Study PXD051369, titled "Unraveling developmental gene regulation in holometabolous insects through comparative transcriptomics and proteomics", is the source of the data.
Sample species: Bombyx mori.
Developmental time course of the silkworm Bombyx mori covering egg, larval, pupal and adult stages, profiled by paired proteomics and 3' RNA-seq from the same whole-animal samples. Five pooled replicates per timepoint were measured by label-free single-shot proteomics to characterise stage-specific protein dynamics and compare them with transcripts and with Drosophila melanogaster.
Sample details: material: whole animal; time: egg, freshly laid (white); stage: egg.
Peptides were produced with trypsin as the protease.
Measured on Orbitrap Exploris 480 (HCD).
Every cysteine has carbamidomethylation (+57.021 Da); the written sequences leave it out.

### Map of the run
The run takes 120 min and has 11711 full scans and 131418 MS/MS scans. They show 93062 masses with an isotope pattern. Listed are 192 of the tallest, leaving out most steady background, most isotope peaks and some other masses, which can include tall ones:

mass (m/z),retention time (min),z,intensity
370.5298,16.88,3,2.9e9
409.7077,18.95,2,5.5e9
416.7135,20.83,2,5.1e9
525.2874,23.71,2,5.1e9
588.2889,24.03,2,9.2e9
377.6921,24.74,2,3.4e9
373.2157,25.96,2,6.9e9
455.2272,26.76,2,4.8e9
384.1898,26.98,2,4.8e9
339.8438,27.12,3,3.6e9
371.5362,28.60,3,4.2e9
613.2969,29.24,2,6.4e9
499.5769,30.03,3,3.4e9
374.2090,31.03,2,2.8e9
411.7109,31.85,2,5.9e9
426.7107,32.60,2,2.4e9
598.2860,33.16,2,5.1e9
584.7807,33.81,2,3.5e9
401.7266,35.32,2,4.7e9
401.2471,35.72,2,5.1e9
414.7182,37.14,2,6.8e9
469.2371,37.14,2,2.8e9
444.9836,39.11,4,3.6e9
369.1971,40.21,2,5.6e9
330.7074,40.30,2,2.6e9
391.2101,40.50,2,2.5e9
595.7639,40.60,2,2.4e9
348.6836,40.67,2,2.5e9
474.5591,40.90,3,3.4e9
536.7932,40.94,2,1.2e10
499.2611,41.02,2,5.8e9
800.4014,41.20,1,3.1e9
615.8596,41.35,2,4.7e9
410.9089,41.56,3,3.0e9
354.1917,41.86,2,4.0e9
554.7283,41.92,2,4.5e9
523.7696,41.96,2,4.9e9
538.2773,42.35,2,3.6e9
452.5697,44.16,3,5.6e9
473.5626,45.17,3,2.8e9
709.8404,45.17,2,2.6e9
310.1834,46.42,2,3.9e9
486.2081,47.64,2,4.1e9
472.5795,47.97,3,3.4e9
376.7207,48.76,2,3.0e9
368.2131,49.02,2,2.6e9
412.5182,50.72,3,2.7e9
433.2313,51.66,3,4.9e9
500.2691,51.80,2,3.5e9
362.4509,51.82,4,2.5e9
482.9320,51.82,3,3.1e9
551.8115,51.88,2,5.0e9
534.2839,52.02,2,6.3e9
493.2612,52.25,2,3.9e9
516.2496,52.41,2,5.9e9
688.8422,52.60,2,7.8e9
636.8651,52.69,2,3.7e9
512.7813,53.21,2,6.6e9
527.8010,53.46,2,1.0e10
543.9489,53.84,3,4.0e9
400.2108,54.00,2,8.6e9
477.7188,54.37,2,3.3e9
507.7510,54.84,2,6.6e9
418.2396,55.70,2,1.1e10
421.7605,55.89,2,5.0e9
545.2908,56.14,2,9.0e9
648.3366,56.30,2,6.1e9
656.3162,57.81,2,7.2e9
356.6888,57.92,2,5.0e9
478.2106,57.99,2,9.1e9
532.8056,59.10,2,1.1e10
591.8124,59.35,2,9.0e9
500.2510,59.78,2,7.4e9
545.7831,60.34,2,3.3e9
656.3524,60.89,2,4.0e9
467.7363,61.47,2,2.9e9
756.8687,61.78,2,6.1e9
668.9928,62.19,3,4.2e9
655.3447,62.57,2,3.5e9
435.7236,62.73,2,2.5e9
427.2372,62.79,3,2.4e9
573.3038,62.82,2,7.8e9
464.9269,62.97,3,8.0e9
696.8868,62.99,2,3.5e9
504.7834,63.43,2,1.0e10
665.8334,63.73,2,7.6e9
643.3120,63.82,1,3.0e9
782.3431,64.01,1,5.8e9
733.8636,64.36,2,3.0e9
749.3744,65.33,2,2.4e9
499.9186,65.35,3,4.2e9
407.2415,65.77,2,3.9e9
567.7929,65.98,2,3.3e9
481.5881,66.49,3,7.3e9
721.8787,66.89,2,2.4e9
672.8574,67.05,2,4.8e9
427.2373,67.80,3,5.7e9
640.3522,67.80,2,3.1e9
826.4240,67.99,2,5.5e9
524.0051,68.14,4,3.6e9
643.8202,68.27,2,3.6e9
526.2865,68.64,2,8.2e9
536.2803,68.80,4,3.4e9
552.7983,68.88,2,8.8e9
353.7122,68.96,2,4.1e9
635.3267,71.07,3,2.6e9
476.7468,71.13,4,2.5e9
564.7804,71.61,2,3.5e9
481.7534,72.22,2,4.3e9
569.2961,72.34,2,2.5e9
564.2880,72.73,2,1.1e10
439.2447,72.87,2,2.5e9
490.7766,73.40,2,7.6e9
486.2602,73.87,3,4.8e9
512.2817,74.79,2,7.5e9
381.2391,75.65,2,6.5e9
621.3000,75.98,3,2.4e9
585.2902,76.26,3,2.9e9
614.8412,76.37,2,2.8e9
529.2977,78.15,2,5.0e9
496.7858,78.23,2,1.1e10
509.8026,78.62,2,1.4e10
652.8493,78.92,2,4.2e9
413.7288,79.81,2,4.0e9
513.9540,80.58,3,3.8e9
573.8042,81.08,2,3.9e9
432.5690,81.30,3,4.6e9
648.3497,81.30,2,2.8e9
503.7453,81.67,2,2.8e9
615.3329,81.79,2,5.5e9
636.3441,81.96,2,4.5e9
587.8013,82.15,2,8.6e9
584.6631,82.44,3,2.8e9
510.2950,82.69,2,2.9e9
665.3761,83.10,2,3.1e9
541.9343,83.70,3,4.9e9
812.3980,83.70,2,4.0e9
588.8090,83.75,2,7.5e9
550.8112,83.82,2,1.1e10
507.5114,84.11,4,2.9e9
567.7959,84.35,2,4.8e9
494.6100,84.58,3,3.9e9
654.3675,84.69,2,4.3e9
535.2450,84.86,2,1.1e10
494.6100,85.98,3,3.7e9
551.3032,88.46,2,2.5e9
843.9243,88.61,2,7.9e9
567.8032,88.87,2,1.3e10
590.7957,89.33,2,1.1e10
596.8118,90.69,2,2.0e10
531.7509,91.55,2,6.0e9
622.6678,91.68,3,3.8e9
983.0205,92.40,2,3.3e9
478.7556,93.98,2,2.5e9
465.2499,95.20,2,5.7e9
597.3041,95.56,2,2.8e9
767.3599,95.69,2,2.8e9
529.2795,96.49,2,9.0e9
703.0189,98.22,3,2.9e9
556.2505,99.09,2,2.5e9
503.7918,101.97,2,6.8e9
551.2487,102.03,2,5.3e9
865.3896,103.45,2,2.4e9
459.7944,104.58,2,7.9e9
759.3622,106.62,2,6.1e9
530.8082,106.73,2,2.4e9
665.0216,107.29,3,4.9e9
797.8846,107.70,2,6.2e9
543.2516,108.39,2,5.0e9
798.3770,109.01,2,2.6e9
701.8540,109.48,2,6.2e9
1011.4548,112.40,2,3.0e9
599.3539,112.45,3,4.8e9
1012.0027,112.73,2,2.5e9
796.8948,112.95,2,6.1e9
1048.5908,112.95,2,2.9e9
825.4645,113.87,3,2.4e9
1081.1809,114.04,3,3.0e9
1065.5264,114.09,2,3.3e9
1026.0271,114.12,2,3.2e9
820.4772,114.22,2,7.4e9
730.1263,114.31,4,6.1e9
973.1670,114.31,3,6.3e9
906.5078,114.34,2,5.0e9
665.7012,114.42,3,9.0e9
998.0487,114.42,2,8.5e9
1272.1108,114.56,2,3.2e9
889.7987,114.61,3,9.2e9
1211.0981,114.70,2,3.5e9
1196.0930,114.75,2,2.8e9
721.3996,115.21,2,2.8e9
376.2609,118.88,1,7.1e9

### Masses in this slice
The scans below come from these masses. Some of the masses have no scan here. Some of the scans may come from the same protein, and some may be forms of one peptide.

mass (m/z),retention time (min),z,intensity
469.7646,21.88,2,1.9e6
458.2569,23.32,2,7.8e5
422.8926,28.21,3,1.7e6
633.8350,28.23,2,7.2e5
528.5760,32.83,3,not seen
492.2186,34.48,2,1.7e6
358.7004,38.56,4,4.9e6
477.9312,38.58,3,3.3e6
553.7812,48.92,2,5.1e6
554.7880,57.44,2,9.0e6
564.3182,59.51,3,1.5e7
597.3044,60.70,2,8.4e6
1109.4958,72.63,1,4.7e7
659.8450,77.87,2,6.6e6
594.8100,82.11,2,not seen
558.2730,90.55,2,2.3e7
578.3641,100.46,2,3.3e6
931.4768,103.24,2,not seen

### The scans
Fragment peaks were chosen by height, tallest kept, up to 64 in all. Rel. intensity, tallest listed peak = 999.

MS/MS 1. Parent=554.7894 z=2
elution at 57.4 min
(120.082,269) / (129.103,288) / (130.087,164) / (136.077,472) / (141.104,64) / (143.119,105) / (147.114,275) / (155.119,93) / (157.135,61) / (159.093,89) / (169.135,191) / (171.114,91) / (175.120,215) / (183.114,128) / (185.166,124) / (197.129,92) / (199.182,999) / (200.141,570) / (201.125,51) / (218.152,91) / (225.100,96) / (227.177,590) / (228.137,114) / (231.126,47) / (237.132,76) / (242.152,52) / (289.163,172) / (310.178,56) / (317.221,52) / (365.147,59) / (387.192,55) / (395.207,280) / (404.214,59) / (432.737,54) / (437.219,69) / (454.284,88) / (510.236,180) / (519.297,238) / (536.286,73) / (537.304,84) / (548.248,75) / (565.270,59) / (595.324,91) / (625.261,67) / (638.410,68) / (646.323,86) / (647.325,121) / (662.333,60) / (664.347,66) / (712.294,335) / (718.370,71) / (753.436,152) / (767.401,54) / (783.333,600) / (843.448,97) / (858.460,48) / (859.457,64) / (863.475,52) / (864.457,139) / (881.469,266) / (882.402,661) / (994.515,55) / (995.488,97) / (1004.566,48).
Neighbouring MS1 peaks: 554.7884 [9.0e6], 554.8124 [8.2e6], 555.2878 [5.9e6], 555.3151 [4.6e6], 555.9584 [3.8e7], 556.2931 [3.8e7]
First choice: LLVASDDYGR
Assignment confidence: 0.99
Runners-up: none in contention
Annotation: 175.120 is y(1), 395.207 is y(3), 510.236 is y(4), 625.261 is y(5), 712.294 is y(6), 783.333 is y(7), 882.402 is y(8), 995.488 is y(9), 227.177 is b(2), 199.182 is a(2), 143.119 is internal VA-CO, 171.114 is internal VA, 136.077 is Imm-Y

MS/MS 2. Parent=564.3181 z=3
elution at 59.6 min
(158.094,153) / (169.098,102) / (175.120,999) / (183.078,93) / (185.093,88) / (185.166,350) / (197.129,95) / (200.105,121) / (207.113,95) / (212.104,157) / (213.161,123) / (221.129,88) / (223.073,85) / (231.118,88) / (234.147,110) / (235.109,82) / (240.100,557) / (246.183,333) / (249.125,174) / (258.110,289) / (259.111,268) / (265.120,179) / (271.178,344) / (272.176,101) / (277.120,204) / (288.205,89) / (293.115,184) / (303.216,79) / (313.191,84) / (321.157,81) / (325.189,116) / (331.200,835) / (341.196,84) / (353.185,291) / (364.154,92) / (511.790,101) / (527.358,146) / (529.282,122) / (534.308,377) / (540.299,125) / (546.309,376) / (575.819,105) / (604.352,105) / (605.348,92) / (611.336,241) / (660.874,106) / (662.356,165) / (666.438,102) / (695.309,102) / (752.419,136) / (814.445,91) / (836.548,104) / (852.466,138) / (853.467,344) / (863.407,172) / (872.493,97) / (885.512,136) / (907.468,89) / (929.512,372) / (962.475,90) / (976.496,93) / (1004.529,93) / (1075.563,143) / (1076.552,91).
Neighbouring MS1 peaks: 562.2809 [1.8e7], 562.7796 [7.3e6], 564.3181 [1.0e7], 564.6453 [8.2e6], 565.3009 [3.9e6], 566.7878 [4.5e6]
First choice: EQLVAAGHEQTPAIVK
Assignment confidence: 0.90
Runners-up: none in contention
Annotation: 246.183 is y(2), 527.358 is y(5), 885.512 is y(8), 511.790 is y(9)²⁺, 540.299 is y(10)²⁺, 575.819 is y(11)²⁺, 611.336 is y(12)²⁺, 660.874 is y(13)²⁺, 258.110 is b(2), 240.100 is b(2)-H2O, 353.185 is b(3)-H2O, 200.105 is internal AAG

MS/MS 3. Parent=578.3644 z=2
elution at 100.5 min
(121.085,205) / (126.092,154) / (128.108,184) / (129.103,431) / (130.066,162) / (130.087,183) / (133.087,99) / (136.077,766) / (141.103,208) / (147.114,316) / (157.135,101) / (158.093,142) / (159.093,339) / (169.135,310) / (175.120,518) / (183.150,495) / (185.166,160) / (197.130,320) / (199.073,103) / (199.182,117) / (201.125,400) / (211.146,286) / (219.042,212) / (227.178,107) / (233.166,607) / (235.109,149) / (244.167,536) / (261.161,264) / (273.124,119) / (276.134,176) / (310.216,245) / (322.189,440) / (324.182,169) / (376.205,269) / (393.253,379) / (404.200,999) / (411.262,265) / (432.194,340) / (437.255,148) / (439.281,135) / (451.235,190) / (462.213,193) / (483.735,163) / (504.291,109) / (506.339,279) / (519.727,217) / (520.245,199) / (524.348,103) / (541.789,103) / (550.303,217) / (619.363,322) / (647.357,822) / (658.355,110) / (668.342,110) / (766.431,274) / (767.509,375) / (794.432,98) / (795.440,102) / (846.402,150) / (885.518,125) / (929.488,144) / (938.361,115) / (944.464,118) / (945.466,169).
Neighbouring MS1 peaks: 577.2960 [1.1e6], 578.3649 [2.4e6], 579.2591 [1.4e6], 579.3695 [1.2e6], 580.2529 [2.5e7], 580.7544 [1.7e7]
First choice: IFQPVITIPK
Assignment confidence: 0.90
Runners-up: none in contention
Annotation: 147.114 is y(1), 244.167 is y(2), 767.509 is y(7), 261.161 is b(2), 129.103 is y(1)-H2O, 130.087 is y(1)-NH3, 439.281 is y(8)-H2O²⁺, 233.166 is a(2)

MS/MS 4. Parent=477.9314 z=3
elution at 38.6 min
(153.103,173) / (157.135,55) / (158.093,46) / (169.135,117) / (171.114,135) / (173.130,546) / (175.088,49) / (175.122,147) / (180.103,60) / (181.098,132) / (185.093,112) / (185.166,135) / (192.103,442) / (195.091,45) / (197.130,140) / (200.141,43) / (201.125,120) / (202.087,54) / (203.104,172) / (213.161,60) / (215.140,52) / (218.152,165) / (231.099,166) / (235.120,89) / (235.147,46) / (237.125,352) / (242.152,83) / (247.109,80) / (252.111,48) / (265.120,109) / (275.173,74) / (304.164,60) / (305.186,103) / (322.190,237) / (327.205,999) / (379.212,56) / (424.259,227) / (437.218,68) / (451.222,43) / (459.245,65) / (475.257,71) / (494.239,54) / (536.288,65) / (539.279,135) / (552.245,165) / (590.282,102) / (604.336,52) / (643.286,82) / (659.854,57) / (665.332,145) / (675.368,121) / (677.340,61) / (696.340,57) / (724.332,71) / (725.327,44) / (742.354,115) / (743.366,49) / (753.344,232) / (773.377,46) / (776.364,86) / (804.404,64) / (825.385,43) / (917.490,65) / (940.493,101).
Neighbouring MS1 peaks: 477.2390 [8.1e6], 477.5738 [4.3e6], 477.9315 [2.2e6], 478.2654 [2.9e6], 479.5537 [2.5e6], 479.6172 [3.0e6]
First choice: LGAIHGAHADAISAK
Assignment confidence: 0.99
Runners-up: none in contention
Annotation: 218.152 is y(2), 305.186 is y(3), 604.336 is y(6), 675.368 is y(7), 940.493 is y(10), 539.279 is y(11)²⁺, 659.854 is y(14)²⁺, 171.114 is b(2), 242.152 is b(3), 379.212 is b(8)²⁺, 200.141 is y(2)-H2O, 201.125 is y(2)-NH3, 153.103 is b(2)-H2O

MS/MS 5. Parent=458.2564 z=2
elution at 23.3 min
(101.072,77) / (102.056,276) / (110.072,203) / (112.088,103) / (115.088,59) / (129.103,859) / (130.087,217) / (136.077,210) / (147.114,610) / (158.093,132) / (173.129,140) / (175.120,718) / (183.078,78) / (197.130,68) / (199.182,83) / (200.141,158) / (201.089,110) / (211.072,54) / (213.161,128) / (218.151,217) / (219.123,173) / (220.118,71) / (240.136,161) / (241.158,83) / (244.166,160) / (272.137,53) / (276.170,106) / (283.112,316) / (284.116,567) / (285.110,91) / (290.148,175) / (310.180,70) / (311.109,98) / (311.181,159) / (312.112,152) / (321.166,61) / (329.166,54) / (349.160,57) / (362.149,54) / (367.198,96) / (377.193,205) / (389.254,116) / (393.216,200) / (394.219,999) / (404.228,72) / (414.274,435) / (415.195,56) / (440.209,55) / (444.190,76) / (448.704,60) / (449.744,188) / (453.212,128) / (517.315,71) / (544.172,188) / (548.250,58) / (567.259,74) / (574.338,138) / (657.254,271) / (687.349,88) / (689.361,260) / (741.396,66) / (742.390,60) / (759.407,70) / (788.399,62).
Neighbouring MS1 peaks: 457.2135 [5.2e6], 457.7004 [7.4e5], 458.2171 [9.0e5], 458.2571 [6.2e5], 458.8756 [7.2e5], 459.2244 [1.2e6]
First choice: REEVLNR
Assignment confidence: 0.85
Runners-up: none in contention
Annotation: 175.120 is y(1), 759.407 is y(6), 415.195 is b(3), 741.396 is b(6), 158.093 is y(1)-NH3, 272.137 is y(2)-NH3, 449.744 is p-NH3²⁺, 102.056 is Imm-E, 112.088 is Imm-R-NH3

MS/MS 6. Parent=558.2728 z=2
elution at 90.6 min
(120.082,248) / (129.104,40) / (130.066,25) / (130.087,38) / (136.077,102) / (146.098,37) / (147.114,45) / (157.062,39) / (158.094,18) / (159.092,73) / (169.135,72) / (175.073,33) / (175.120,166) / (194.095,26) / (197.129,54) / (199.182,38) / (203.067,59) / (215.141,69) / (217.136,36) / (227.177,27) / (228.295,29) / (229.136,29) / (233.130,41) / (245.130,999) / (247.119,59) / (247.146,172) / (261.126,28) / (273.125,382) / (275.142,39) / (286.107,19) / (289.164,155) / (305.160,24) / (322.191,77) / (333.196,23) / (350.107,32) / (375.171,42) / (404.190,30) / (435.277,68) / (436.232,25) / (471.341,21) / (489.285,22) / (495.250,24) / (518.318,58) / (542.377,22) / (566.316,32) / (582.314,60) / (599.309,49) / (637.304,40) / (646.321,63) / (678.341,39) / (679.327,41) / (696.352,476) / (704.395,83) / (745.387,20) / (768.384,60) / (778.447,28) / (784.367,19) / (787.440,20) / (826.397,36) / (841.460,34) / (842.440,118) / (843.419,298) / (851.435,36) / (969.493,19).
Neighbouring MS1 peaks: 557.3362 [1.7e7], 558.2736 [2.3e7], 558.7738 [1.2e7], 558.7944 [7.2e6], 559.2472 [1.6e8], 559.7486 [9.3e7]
First choice: no confident match

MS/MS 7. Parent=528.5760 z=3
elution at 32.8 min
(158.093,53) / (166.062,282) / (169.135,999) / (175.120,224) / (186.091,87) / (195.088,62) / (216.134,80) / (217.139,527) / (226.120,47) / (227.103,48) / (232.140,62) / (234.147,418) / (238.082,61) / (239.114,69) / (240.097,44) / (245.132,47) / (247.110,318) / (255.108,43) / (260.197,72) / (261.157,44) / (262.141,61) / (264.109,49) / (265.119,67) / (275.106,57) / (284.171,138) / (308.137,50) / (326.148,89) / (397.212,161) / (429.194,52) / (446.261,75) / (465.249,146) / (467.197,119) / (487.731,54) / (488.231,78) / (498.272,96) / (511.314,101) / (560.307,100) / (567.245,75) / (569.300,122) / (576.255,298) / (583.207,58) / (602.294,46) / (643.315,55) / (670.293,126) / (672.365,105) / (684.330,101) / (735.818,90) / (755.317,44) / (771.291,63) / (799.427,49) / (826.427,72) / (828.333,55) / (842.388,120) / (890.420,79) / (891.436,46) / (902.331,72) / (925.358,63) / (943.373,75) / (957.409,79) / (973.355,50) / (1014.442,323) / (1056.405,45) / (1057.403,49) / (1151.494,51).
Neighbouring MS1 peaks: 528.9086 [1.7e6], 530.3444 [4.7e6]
First choice: LMSTHGDSADATYSK
Assignment confidence: 0.99
Runners-up: none in contention
Annotation: 234.147 is y(2), 397.212 is y(3), 569.300 is y(5), 684.330 is y(6), 842.388 is y(8), 957.409 is y(9), 1014.442 is y(10), 1151.494 is y(11), 576.255 is y(11)²⁺, 670.293 is y(13)²⁺, 735.818 is y(14)²⁺, 245.132 is b(2), 216.134 is y(2)-H2O, 567.245 is y(11)-H2O²⁺, 217.139 is a(2), 308.137 is internal STH-H2O, 326.148 is internal STH

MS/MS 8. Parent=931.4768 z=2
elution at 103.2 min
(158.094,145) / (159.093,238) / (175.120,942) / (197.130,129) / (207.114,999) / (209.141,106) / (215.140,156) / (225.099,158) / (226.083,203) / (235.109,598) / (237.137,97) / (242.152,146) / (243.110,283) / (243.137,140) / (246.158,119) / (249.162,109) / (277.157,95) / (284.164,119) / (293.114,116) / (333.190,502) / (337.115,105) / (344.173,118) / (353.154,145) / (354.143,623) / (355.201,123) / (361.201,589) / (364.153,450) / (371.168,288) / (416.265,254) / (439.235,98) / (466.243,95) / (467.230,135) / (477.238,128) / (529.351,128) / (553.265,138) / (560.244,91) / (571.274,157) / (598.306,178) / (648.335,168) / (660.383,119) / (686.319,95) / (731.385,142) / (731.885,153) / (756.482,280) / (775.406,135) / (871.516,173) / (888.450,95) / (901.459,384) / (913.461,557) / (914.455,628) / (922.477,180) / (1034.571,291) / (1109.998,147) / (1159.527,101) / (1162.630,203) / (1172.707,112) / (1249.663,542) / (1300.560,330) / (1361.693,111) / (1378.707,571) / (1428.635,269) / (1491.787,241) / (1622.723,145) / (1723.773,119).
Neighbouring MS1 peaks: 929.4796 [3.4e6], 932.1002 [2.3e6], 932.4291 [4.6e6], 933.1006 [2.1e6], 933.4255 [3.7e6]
First choice: QNQIESQYDNLLGLAR
Assignment confidence: 0.99
Runners-up: none in contention
Annotation: 175.120 is y(1), 246.158 is y(2), 416.265 is y(4), 529.351 is y(5), 756.482 is y(7), 1034.571 is y(9), 1162.630 is y(10), 1249.663 is y(11), 1378.707 is y(12), 1491.787 is y(13), 243.110 is b(2), 371.168 is b(3), 158.094 is y(1)-NH3, 225.099 is b(2)-H2O, 226.083 is b(2)-NH3, 354.143 is b(3)-NH3, 466.243 is b(4)-H2O, 467.230 is b(4)-NH3, 922.477 is p-H2O²⁺, 242.152 is internal GLA

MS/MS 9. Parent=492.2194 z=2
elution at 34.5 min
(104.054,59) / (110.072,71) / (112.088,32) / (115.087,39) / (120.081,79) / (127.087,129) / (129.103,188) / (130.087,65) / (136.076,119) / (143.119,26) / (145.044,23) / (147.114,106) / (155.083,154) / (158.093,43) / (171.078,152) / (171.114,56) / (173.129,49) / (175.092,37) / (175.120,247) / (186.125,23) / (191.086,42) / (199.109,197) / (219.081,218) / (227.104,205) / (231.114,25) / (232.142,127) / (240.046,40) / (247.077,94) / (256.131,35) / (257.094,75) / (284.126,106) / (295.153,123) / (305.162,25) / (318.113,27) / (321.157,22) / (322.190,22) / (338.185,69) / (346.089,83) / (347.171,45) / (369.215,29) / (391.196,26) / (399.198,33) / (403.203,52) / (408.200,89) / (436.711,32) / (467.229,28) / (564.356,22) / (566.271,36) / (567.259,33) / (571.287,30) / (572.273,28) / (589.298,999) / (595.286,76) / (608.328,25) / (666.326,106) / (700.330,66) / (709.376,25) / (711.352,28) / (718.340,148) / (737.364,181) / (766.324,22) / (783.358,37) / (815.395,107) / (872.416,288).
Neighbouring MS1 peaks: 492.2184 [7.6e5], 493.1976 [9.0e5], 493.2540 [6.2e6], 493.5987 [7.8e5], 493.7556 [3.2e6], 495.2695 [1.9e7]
First choice: DMAAQEYR
Assignment confidence: 0.99
Runners-up: none in contention
Annotation: 175.120 is y(1), 338.185 is y(2), 467.229 is y(3), 595.286 is y(4), 666.326 is y(5), 737.364 is y(6), 247.077 is b(2), 318.113 is b(3), 158.093 is y(1)-NH3, 321.157 is y(2)-NH3, 219.081 is a(2), 104.054 is Imm-M, 112.088 is Imm-R-NH3, 136.076 is Imm-Y

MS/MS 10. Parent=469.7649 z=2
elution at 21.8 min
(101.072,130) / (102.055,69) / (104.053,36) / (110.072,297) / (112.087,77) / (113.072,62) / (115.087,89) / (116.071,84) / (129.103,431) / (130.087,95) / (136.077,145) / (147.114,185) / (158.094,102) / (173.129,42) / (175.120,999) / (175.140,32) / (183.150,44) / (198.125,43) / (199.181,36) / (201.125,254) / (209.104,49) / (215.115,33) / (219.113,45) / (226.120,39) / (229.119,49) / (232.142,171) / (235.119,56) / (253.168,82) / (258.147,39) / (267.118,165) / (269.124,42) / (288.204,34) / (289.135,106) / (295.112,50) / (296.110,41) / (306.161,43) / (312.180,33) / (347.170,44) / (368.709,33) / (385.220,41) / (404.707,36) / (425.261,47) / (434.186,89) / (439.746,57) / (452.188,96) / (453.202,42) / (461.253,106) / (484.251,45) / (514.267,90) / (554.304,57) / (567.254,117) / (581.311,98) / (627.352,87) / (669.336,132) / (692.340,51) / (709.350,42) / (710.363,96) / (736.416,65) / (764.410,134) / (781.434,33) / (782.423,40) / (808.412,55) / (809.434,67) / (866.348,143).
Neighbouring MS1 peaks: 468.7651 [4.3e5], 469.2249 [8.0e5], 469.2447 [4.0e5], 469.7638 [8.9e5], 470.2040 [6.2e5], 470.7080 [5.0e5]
First choice: LRDELHR
Assignment confidence: 0.60
Runners-up: RLDELHR - 0.15
Different peptides fit this precursor.
Annotation (best match): 175.120 is y(1), 312.180 is y(2), 425.261 is y(3), 554.304 is y(4), 669.336 is y(5), 385.220 is b(3), 514.267 is b(4), 627.352 is b(5), 764.410 is b(6), 158.094 is y(1)-NH3, 808.412 is y(6)-NH3, 404.707 is y(6)-NH3²⁺, 253.168 is b(2)-NH3, 736.416 is a(6), 461.253 is p-NH3²⁺, 102.055 is Imm-E, 110.072 is Imm-H, 112.087 is Imm-R-NH3

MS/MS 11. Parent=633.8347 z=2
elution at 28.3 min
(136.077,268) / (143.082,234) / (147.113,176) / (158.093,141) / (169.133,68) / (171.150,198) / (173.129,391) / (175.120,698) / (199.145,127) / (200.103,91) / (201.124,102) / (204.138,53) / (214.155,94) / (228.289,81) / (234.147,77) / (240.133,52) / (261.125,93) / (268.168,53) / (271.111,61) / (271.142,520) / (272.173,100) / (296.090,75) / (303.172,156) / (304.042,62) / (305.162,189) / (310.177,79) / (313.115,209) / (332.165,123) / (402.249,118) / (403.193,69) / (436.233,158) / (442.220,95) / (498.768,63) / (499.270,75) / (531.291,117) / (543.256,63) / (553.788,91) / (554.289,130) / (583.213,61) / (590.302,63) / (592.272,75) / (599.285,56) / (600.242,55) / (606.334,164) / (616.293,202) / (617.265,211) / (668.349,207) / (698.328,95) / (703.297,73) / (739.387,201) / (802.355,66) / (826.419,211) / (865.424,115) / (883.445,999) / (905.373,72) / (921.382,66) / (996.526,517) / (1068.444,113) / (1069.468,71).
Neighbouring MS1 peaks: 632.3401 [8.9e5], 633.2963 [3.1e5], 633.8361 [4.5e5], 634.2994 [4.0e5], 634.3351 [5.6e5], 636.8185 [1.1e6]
First choice: AAQLGSAHEVQR
Assignment confidence: 0.99
Runners-up: none in contention
Annotation: 175.120 is y(1), 303.172 is y(2), 402.249 is y(3), 531.291 is y(4), 668.349 is y(5), 739.387 is y(6), 826.419 is y(7), 883.445 is y(8), 442.220 is y(8)²⁺, 996.526 is y(9), 498.768 is y(9)²⁺, 143.082 is b(2), 271.142 is b(3), 865.424 is b(9), 158.093 is y(1)-NH3, 553.788 is y(10)-H2O²⁺, 554.289 is y(10)-NH3²⁺, 200.103 is internal AQ, 499.270 is y(9)²⁺ 13C

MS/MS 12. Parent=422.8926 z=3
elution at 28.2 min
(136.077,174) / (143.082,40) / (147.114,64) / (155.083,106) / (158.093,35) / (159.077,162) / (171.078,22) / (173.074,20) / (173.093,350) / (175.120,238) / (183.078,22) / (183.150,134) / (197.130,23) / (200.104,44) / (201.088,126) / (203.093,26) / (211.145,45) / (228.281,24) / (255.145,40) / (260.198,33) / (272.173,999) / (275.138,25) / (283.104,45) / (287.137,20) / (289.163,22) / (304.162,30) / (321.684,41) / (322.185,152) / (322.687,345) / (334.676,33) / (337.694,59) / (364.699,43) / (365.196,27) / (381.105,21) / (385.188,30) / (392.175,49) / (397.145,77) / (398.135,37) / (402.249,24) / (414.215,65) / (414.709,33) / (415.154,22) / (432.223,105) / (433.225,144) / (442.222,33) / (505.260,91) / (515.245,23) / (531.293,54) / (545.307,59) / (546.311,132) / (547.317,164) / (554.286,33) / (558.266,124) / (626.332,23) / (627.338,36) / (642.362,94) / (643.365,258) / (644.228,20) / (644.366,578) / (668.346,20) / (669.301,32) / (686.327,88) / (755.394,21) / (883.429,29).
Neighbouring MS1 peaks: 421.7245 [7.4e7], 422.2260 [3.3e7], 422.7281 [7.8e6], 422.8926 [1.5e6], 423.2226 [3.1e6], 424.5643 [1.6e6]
Same neutral mass as scan 11, in a different charge state and at about the same time. The peaks in common include that scan's b(2), y(1), y(3), y(4), y(5), y(8) and y(8)²⁺.
First choice: AAQLGSAHEVQR
Assignment confidence: 0.90
Runners-up: none in contention
Annotation: 175.120 is y(1), 402.249 is y(3), 531.293 is y(4), 668.346 is y(5), 334.676 is y(5)²⁺, 883.429 is y(8), 442.222 is y(8)²⁺, 143.082 is b(2), 158.093 is y(1)-NH3, 433.225 is y(8)-H2O²⁺, 554.286 is y(10)-NH3²⁺

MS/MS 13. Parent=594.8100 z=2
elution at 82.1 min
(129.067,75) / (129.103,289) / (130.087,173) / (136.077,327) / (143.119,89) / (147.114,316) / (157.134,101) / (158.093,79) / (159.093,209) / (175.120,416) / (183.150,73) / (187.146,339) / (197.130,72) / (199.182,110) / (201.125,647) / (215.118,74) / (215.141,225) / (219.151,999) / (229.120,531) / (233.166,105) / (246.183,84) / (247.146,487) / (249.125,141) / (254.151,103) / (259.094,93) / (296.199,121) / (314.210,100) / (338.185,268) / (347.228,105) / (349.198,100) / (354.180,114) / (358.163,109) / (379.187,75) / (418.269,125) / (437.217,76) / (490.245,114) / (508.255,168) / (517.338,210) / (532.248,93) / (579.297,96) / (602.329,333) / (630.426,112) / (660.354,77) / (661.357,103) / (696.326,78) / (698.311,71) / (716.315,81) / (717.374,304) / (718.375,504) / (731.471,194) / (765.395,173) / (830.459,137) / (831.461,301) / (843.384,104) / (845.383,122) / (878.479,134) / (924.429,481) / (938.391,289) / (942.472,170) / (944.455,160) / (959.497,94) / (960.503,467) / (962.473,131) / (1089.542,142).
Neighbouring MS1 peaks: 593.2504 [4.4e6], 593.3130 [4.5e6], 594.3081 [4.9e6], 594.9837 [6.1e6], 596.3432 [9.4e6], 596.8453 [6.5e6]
First choice: VEELGGIWER selected as M+1
Assignment confidence: 0.99
Runners-up: none in contention
Annotation: 175.120 is y(1), 490.245 is y(3), 660.354 is y(5), 717.374 is y(6), 830.459 is y(7), 959.497 is y(8), 229.120 is b(2), 358.163 is b(3), 158.093 is y(1)-NH3, 942.472 is y(8)-NH3, 201.125 is a(2), 159.093 is Imm-W, 661.357 is y(5) 13C, 718.375 is y(6) 13C, 831.461 is y(7) 13C, 960.503 is y(8) 13C

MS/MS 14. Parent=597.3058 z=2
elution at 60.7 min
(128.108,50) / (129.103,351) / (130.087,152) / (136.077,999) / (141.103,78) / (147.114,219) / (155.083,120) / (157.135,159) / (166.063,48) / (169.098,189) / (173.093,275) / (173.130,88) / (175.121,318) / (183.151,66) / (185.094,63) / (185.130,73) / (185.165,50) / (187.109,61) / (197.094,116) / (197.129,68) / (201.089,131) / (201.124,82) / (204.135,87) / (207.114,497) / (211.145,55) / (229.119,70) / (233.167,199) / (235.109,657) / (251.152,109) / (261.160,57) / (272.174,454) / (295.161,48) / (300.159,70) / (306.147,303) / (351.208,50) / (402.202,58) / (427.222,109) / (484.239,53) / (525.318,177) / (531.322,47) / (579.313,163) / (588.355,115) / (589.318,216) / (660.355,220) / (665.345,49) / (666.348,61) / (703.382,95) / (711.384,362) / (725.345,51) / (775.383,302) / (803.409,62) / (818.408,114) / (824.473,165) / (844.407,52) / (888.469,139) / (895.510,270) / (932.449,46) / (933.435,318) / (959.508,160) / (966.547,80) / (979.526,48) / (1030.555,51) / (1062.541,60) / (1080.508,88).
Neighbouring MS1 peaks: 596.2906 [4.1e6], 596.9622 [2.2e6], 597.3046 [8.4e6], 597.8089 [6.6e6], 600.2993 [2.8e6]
First choice: YAALDAPM[Oxidation]AVR
Assignment confidence: 0.99
Runners-up: none in contention
Annotation: 175.121 is y(1), 589.318 is y(5), 295.161 is y(5)²⁺, 660.355 is y(6), 775.383 is y(7), 888.469 is y(8), 959.508 is y(9), 235.109 is b(2), 306.147 is b(3), 525.318 is y(5)-CH4SO, 711.384 is y(7)-CH4SO, 824.473 is y(8)-CH4SO, 895.510 is y(9)-CH4SO, 966.547 is y(10)-CH4SO, 207.114 is a(2), 300.159 is internal ALD, 136.077 is Imm-Y

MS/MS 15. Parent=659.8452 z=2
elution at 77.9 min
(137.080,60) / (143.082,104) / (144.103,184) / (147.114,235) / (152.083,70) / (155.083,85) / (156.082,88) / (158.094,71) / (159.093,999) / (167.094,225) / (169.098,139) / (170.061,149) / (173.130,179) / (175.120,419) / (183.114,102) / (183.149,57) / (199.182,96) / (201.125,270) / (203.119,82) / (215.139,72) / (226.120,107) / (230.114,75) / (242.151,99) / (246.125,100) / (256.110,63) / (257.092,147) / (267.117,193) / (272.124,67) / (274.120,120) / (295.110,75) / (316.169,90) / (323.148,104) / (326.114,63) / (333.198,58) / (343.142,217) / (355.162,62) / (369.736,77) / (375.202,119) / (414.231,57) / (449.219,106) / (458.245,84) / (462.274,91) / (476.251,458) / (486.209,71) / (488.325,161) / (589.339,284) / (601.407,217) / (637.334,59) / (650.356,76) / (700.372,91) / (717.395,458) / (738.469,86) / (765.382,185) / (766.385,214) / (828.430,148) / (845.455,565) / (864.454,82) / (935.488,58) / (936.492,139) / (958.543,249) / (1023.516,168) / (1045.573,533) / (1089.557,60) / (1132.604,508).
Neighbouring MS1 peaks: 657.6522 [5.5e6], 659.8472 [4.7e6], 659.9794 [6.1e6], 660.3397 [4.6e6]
First choice: WSSLQQLTAER
Assignment confidence: 0.99
Runners-up: none in contention
Annotation: 175.120 is y(1), 375.202 is y(3), 476.251 is y(4), 589.339 is y(5), 717.395 is y(6), 845.455 is y(7), 958.543 is y(8), 1045.573 is y(9), 1132.604 is y(10), 274.120 is b(2), 158.094 is y(1)-NH3, 458.245 is y(4)-H2O, 700.372 is y(6)-NH3, 828.430 is y(7)-NH3, 414.231 is y(7)-H2O²⁺, 256.110 is b(2)-H2O, 343.142 is b(3)-H2O, 246.125 is a(2), 173.130 is internal SL-CO, 183.114 is internal SL-H2O, 201.125 is internal SL, 215.139 is internal LT, 242.151 is internal LQ, 159.093 is Imm-W

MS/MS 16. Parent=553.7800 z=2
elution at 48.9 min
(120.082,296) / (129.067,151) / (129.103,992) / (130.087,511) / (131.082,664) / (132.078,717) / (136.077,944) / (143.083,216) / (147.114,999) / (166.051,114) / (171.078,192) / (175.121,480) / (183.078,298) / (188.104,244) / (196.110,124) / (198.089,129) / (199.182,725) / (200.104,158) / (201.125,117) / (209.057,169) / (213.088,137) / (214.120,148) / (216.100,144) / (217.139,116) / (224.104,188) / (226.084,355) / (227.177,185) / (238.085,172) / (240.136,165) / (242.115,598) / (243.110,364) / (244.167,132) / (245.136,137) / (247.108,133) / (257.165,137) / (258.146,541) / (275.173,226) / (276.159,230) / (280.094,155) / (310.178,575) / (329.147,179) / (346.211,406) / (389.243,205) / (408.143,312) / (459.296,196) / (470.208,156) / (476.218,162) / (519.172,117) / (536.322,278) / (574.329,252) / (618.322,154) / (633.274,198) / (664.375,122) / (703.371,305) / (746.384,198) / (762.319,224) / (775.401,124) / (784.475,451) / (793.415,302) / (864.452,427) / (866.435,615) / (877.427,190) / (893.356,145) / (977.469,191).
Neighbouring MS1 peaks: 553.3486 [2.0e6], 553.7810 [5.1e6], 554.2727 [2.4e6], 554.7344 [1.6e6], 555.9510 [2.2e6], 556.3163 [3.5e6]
First choice: NQAEQFIEK
Assignment confidence: 0.99
Runners-up: none in contention
Annotation: 147.114 is y(1), 276.159 is y(2), 389.243 is y(3), 664.375 is y(5), 793.415 is y(6), 864.452 is y(7), 243.110 is b(2), 129.103 is y(1)-H2O, 130.087 is y(1)-NH3, 258.146 is y(2)-H2O, 775.401 is y(6)-H2O, 226.084 is b(2)-NH3, 329.147 is internal QAE, 476.218 is internal AEQF, 120.082 is Imm-F
Looks chimeric with: NTMEYCYK (2+), giving 216.100 is b(2), 310.178 is y(2), 470.208 is y(3), 633.274 is y(4), 762.319 is y(5), 893.356 is y(6)

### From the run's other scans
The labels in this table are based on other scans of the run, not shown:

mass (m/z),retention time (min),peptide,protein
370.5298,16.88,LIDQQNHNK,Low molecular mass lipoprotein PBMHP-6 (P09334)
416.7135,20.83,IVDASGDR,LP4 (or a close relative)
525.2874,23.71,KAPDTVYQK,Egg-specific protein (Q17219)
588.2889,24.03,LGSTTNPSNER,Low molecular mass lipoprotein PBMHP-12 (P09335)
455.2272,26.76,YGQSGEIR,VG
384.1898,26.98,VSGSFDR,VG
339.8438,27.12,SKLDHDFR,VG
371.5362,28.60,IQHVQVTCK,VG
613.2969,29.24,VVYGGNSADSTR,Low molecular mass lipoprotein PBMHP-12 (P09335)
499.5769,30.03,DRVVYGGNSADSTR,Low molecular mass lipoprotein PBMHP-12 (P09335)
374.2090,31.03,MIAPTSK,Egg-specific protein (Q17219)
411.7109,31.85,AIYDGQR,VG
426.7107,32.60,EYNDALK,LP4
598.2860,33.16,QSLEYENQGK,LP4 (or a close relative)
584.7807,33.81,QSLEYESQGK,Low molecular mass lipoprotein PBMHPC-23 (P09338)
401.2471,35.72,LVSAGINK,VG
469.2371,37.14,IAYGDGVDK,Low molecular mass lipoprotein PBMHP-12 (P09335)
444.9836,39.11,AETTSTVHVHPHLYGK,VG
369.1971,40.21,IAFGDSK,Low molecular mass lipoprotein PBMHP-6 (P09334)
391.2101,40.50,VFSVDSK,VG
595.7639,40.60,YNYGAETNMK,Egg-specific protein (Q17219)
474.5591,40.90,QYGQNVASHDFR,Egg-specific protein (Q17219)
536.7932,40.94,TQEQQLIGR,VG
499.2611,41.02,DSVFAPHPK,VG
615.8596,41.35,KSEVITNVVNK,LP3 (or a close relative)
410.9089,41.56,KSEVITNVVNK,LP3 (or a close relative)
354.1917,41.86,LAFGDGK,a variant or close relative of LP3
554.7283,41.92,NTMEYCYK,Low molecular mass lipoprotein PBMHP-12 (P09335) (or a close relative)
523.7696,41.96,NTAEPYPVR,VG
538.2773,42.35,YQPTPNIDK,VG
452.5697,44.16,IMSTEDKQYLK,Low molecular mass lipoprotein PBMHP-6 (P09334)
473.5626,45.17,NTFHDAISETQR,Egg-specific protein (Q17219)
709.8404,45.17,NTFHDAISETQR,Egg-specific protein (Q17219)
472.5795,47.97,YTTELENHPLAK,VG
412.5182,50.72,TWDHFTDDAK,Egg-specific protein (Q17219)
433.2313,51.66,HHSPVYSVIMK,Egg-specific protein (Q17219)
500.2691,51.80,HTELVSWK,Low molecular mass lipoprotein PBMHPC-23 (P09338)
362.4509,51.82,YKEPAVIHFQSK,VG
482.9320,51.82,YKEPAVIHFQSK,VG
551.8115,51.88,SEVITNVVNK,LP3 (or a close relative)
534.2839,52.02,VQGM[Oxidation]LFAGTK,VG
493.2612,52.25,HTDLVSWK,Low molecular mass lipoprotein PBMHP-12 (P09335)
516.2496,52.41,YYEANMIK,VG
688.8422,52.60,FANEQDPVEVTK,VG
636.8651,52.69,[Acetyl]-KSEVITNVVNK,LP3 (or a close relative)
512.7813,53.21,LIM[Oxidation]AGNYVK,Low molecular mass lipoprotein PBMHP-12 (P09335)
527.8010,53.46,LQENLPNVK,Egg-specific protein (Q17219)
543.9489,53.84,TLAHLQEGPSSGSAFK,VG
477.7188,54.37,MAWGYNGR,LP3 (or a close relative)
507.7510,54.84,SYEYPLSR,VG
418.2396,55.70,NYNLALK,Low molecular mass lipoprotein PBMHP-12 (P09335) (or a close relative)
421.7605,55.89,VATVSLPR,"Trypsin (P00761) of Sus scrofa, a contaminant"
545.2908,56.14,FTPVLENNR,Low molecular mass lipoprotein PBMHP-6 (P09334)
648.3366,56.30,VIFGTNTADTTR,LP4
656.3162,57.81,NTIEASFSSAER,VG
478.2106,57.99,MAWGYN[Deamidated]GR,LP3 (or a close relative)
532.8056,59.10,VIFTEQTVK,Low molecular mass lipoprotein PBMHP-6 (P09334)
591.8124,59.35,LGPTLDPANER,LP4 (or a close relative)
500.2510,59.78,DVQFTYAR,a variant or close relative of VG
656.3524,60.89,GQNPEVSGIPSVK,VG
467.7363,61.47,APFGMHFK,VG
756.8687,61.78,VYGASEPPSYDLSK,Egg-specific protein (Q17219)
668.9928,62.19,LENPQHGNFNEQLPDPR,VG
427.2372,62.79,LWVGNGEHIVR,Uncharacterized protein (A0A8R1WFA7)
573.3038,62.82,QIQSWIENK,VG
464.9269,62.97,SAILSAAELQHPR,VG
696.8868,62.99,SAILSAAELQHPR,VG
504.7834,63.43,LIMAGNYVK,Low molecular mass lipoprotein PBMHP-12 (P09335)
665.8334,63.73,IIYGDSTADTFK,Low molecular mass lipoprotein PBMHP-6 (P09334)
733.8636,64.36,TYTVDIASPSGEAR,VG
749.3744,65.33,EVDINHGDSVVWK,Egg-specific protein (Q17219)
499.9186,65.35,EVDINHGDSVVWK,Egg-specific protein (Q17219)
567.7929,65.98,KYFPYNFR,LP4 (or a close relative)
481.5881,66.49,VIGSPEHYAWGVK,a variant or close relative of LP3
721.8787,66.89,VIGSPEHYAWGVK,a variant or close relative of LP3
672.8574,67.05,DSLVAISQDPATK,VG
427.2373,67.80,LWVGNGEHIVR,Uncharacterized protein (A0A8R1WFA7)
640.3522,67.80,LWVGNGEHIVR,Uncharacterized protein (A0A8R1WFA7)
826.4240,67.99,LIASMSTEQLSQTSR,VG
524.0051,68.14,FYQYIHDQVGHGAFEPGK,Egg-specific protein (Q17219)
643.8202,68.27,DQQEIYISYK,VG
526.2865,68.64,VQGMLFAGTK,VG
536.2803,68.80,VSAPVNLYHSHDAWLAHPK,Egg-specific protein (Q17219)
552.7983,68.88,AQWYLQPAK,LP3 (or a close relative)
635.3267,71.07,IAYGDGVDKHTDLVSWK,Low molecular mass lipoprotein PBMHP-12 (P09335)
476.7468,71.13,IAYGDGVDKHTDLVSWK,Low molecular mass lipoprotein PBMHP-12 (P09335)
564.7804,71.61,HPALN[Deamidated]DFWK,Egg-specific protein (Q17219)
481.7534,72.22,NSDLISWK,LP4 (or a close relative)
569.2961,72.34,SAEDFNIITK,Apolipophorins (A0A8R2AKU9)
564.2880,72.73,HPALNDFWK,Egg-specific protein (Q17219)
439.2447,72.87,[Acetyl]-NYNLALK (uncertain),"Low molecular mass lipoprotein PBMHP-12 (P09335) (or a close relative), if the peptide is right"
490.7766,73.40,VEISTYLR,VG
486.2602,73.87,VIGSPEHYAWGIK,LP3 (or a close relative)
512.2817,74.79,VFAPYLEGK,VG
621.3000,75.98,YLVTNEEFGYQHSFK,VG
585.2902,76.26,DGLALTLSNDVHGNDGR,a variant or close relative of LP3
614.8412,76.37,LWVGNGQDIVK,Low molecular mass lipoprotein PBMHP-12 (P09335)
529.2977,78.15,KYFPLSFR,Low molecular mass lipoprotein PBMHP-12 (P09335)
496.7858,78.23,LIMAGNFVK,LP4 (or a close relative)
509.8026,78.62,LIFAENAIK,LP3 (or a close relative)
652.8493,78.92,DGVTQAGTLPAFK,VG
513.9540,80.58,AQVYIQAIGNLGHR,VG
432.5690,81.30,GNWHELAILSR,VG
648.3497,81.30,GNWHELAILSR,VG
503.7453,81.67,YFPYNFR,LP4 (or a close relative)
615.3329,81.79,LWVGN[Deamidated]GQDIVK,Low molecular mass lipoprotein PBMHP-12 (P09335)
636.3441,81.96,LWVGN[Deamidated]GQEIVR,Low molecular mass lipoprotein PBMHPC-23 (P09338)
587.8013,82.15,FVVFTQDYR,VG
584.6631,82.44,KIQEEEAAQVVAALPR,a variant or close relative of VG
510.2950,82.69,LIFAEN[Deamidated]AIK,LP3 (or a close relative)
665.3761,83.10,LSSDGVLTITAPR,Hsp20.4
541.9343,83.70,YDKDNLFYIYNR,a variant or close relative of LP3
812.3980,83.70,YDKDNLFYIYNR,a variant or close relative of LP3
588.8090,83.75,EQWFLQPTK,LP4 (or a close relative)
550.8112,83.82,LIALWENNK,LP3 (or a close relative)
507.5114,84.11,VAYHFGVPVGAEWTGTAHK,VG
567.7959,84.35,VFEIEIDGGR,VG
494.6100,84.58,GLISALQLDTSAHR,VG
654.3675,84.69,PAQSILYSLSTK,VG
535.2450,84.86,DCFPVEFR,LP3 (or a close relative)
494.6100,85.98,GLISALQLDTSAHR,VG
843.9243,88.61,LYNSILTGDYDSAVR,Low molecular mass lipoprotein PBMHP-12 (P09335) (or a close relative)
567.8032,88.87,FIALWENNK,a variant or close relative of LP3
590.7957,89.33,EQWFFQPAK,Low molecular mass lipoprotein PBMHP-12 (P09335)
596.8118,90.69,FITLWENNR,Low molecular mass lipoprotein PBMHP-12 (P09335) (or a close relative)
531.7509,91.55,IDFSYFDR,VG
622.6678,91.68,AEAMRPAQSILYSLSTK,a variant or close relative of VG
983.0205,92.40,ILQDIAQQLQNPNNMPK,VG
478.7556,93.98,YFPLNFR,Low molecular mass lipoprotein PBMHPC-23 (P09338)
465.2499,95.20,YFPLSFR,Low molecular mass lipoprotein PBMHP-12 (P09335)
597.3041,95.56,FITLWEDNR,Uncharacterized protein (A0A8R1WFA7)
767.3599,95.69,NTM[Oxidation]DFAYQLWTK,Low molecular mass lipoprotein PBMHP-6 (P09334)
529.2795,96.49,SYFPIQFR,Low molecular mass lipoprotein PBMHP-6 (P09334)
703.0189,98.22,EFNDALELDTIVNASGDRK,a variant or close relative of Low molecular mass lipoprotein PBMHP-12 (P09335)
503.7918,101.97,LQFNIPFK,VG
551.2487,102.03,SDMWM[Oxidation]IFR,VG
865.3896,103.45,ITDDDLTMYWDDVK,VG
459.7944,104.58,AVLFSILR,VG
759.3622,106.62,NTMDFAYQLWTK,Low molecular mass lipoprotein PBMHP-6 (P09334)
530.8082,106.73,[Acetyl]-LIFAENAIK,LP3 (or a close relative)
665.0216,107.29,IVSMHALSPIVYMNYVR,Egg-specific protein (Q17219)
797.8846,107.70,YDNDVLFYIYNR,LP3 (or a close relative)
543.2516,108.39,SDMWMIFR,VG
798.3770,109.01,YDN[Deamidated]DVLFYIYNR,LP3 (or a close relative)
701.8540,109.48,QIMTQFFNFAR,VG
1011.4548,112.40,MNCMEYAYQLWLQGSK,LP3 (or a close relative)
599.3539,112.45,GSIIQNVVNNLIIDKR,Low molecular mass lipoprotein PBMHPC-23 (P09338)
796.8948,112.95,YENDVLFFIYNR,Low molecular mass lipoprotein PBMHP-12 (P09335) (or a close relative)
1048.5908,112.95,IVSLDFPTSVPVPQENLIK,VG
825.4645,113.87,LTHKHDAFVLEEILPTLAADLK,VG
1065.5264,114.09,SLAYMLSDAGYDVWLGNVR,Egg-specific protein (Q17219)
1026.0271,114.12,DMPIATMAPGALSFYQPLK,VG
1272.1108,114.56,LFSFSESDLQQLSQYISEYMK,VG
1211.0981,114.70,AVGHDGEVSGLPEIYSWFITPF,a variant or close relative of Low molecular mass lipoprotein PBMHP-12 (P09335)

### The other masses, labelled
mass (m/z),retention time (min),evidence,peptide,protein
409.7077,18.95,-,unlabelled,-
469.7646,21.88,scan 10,LRDELHR (uncertain),"Ribosome-binding protein 1 (A0A8R2DL96), if the peptide is right"
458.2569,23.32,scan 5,REEVLNR,Spectrin alpha chain (A0A8R2C711)
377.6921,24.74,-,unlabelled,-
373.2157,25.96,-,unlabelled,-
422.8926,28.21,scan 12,AAQLGSAHEVQR,Spectrin alpha chain (A0A8R2C711)
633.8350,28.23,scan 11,AAQLGSAHEVQR,Spectrin alpha chain (A0A8R2C711)
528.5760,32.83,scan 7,LMSTHGDSADATYSK,Spectrin alpha chain (A0A8R2C711)
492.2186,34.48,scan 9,DMAAQEYR,Spectrin alpha chain (A0A8R2C711)
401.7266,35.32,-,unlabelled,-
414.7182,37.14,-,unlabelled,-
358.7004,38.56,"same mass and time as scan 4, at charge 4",LGAIHGAHADAISAK,Spectrin alpha chain (A0A8R2C711)
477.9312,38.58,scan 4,LGAIHGAHADAISAK,Spectrin alpha chain (A0A8R2C711)
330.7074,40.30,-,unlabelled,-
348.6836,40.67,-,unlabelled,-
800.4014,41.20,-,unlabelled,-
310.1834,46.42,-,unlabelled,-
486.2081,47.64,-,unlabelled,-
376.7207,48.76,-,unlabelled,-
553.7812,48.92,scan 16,NQAEQFIEK,Spectrin alpha chain (A0A8R2C711)
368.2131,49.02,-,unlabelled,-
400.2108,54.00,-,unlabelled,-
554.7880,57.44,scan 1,LLVASDDYGR,Spectrin alpha chain (A0A8R2C711)
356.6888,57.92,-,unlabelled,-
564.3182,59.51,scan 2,EQLVAAGHEQTPAIVK,Spectrin alpha chain (A0A8R2C711)
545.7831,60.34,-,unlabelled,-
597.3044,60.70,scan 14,YAALDAPM[Oxidation]AVR,Spectrin alpha chain (A0A8R2C711)
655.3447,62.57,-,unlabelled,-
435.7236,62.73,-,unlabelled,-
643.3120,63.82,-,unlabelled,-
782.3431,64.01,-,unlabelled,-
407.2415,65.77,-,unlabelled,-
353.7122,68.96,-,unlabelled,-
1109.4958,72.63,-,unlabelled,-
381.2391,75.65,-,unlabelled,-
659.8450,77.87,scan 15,WSSLQQLTAER,Spectrin alpha chain (A0A8R2C711)
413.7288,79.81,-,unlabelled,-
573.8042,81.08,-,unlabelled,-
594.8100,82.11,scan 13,VEELGGIWER selected as M+1,Spectrin alpha chain (A0A8R2C711)
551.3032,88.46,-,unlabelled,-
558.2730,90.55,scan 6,unlabelled,-
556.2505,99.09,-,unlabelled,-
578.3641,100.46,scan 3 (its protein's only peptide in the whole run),IFQPVITIPK,proline--tRNA ligase (A0A8R2AH75) (rests on one peptide)
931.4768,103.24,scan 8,QNQIESQYDNLLGLAR,Spectrin alpha chain (A0A8R2C711)
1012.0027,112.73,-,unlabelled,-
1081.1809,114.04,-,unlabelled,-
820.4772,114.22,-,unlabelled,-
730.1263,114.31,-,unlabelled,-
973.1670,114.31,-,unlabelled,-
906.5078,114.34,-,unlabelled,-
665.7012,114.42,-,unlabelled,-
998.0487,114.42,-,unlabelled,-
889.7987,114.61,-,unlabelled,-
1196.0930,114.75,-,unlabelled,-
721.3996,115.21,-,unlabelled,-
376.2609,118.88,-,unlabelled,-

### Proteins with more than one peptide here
- Scans 1, 2, 4, 5, 7, 8, 9, 11, 12, 13, 14, 15 and 16: 12 peptides of Spectrin alpha chain (A0A8R2C711). These scans cover residues 23-29, 201-208, 325-339, 657-666, 743-751, 770-780, 1049-1064, 1163-1185, 1247-1261, 1753-1762 and 2009-2024 of its 2444 residues.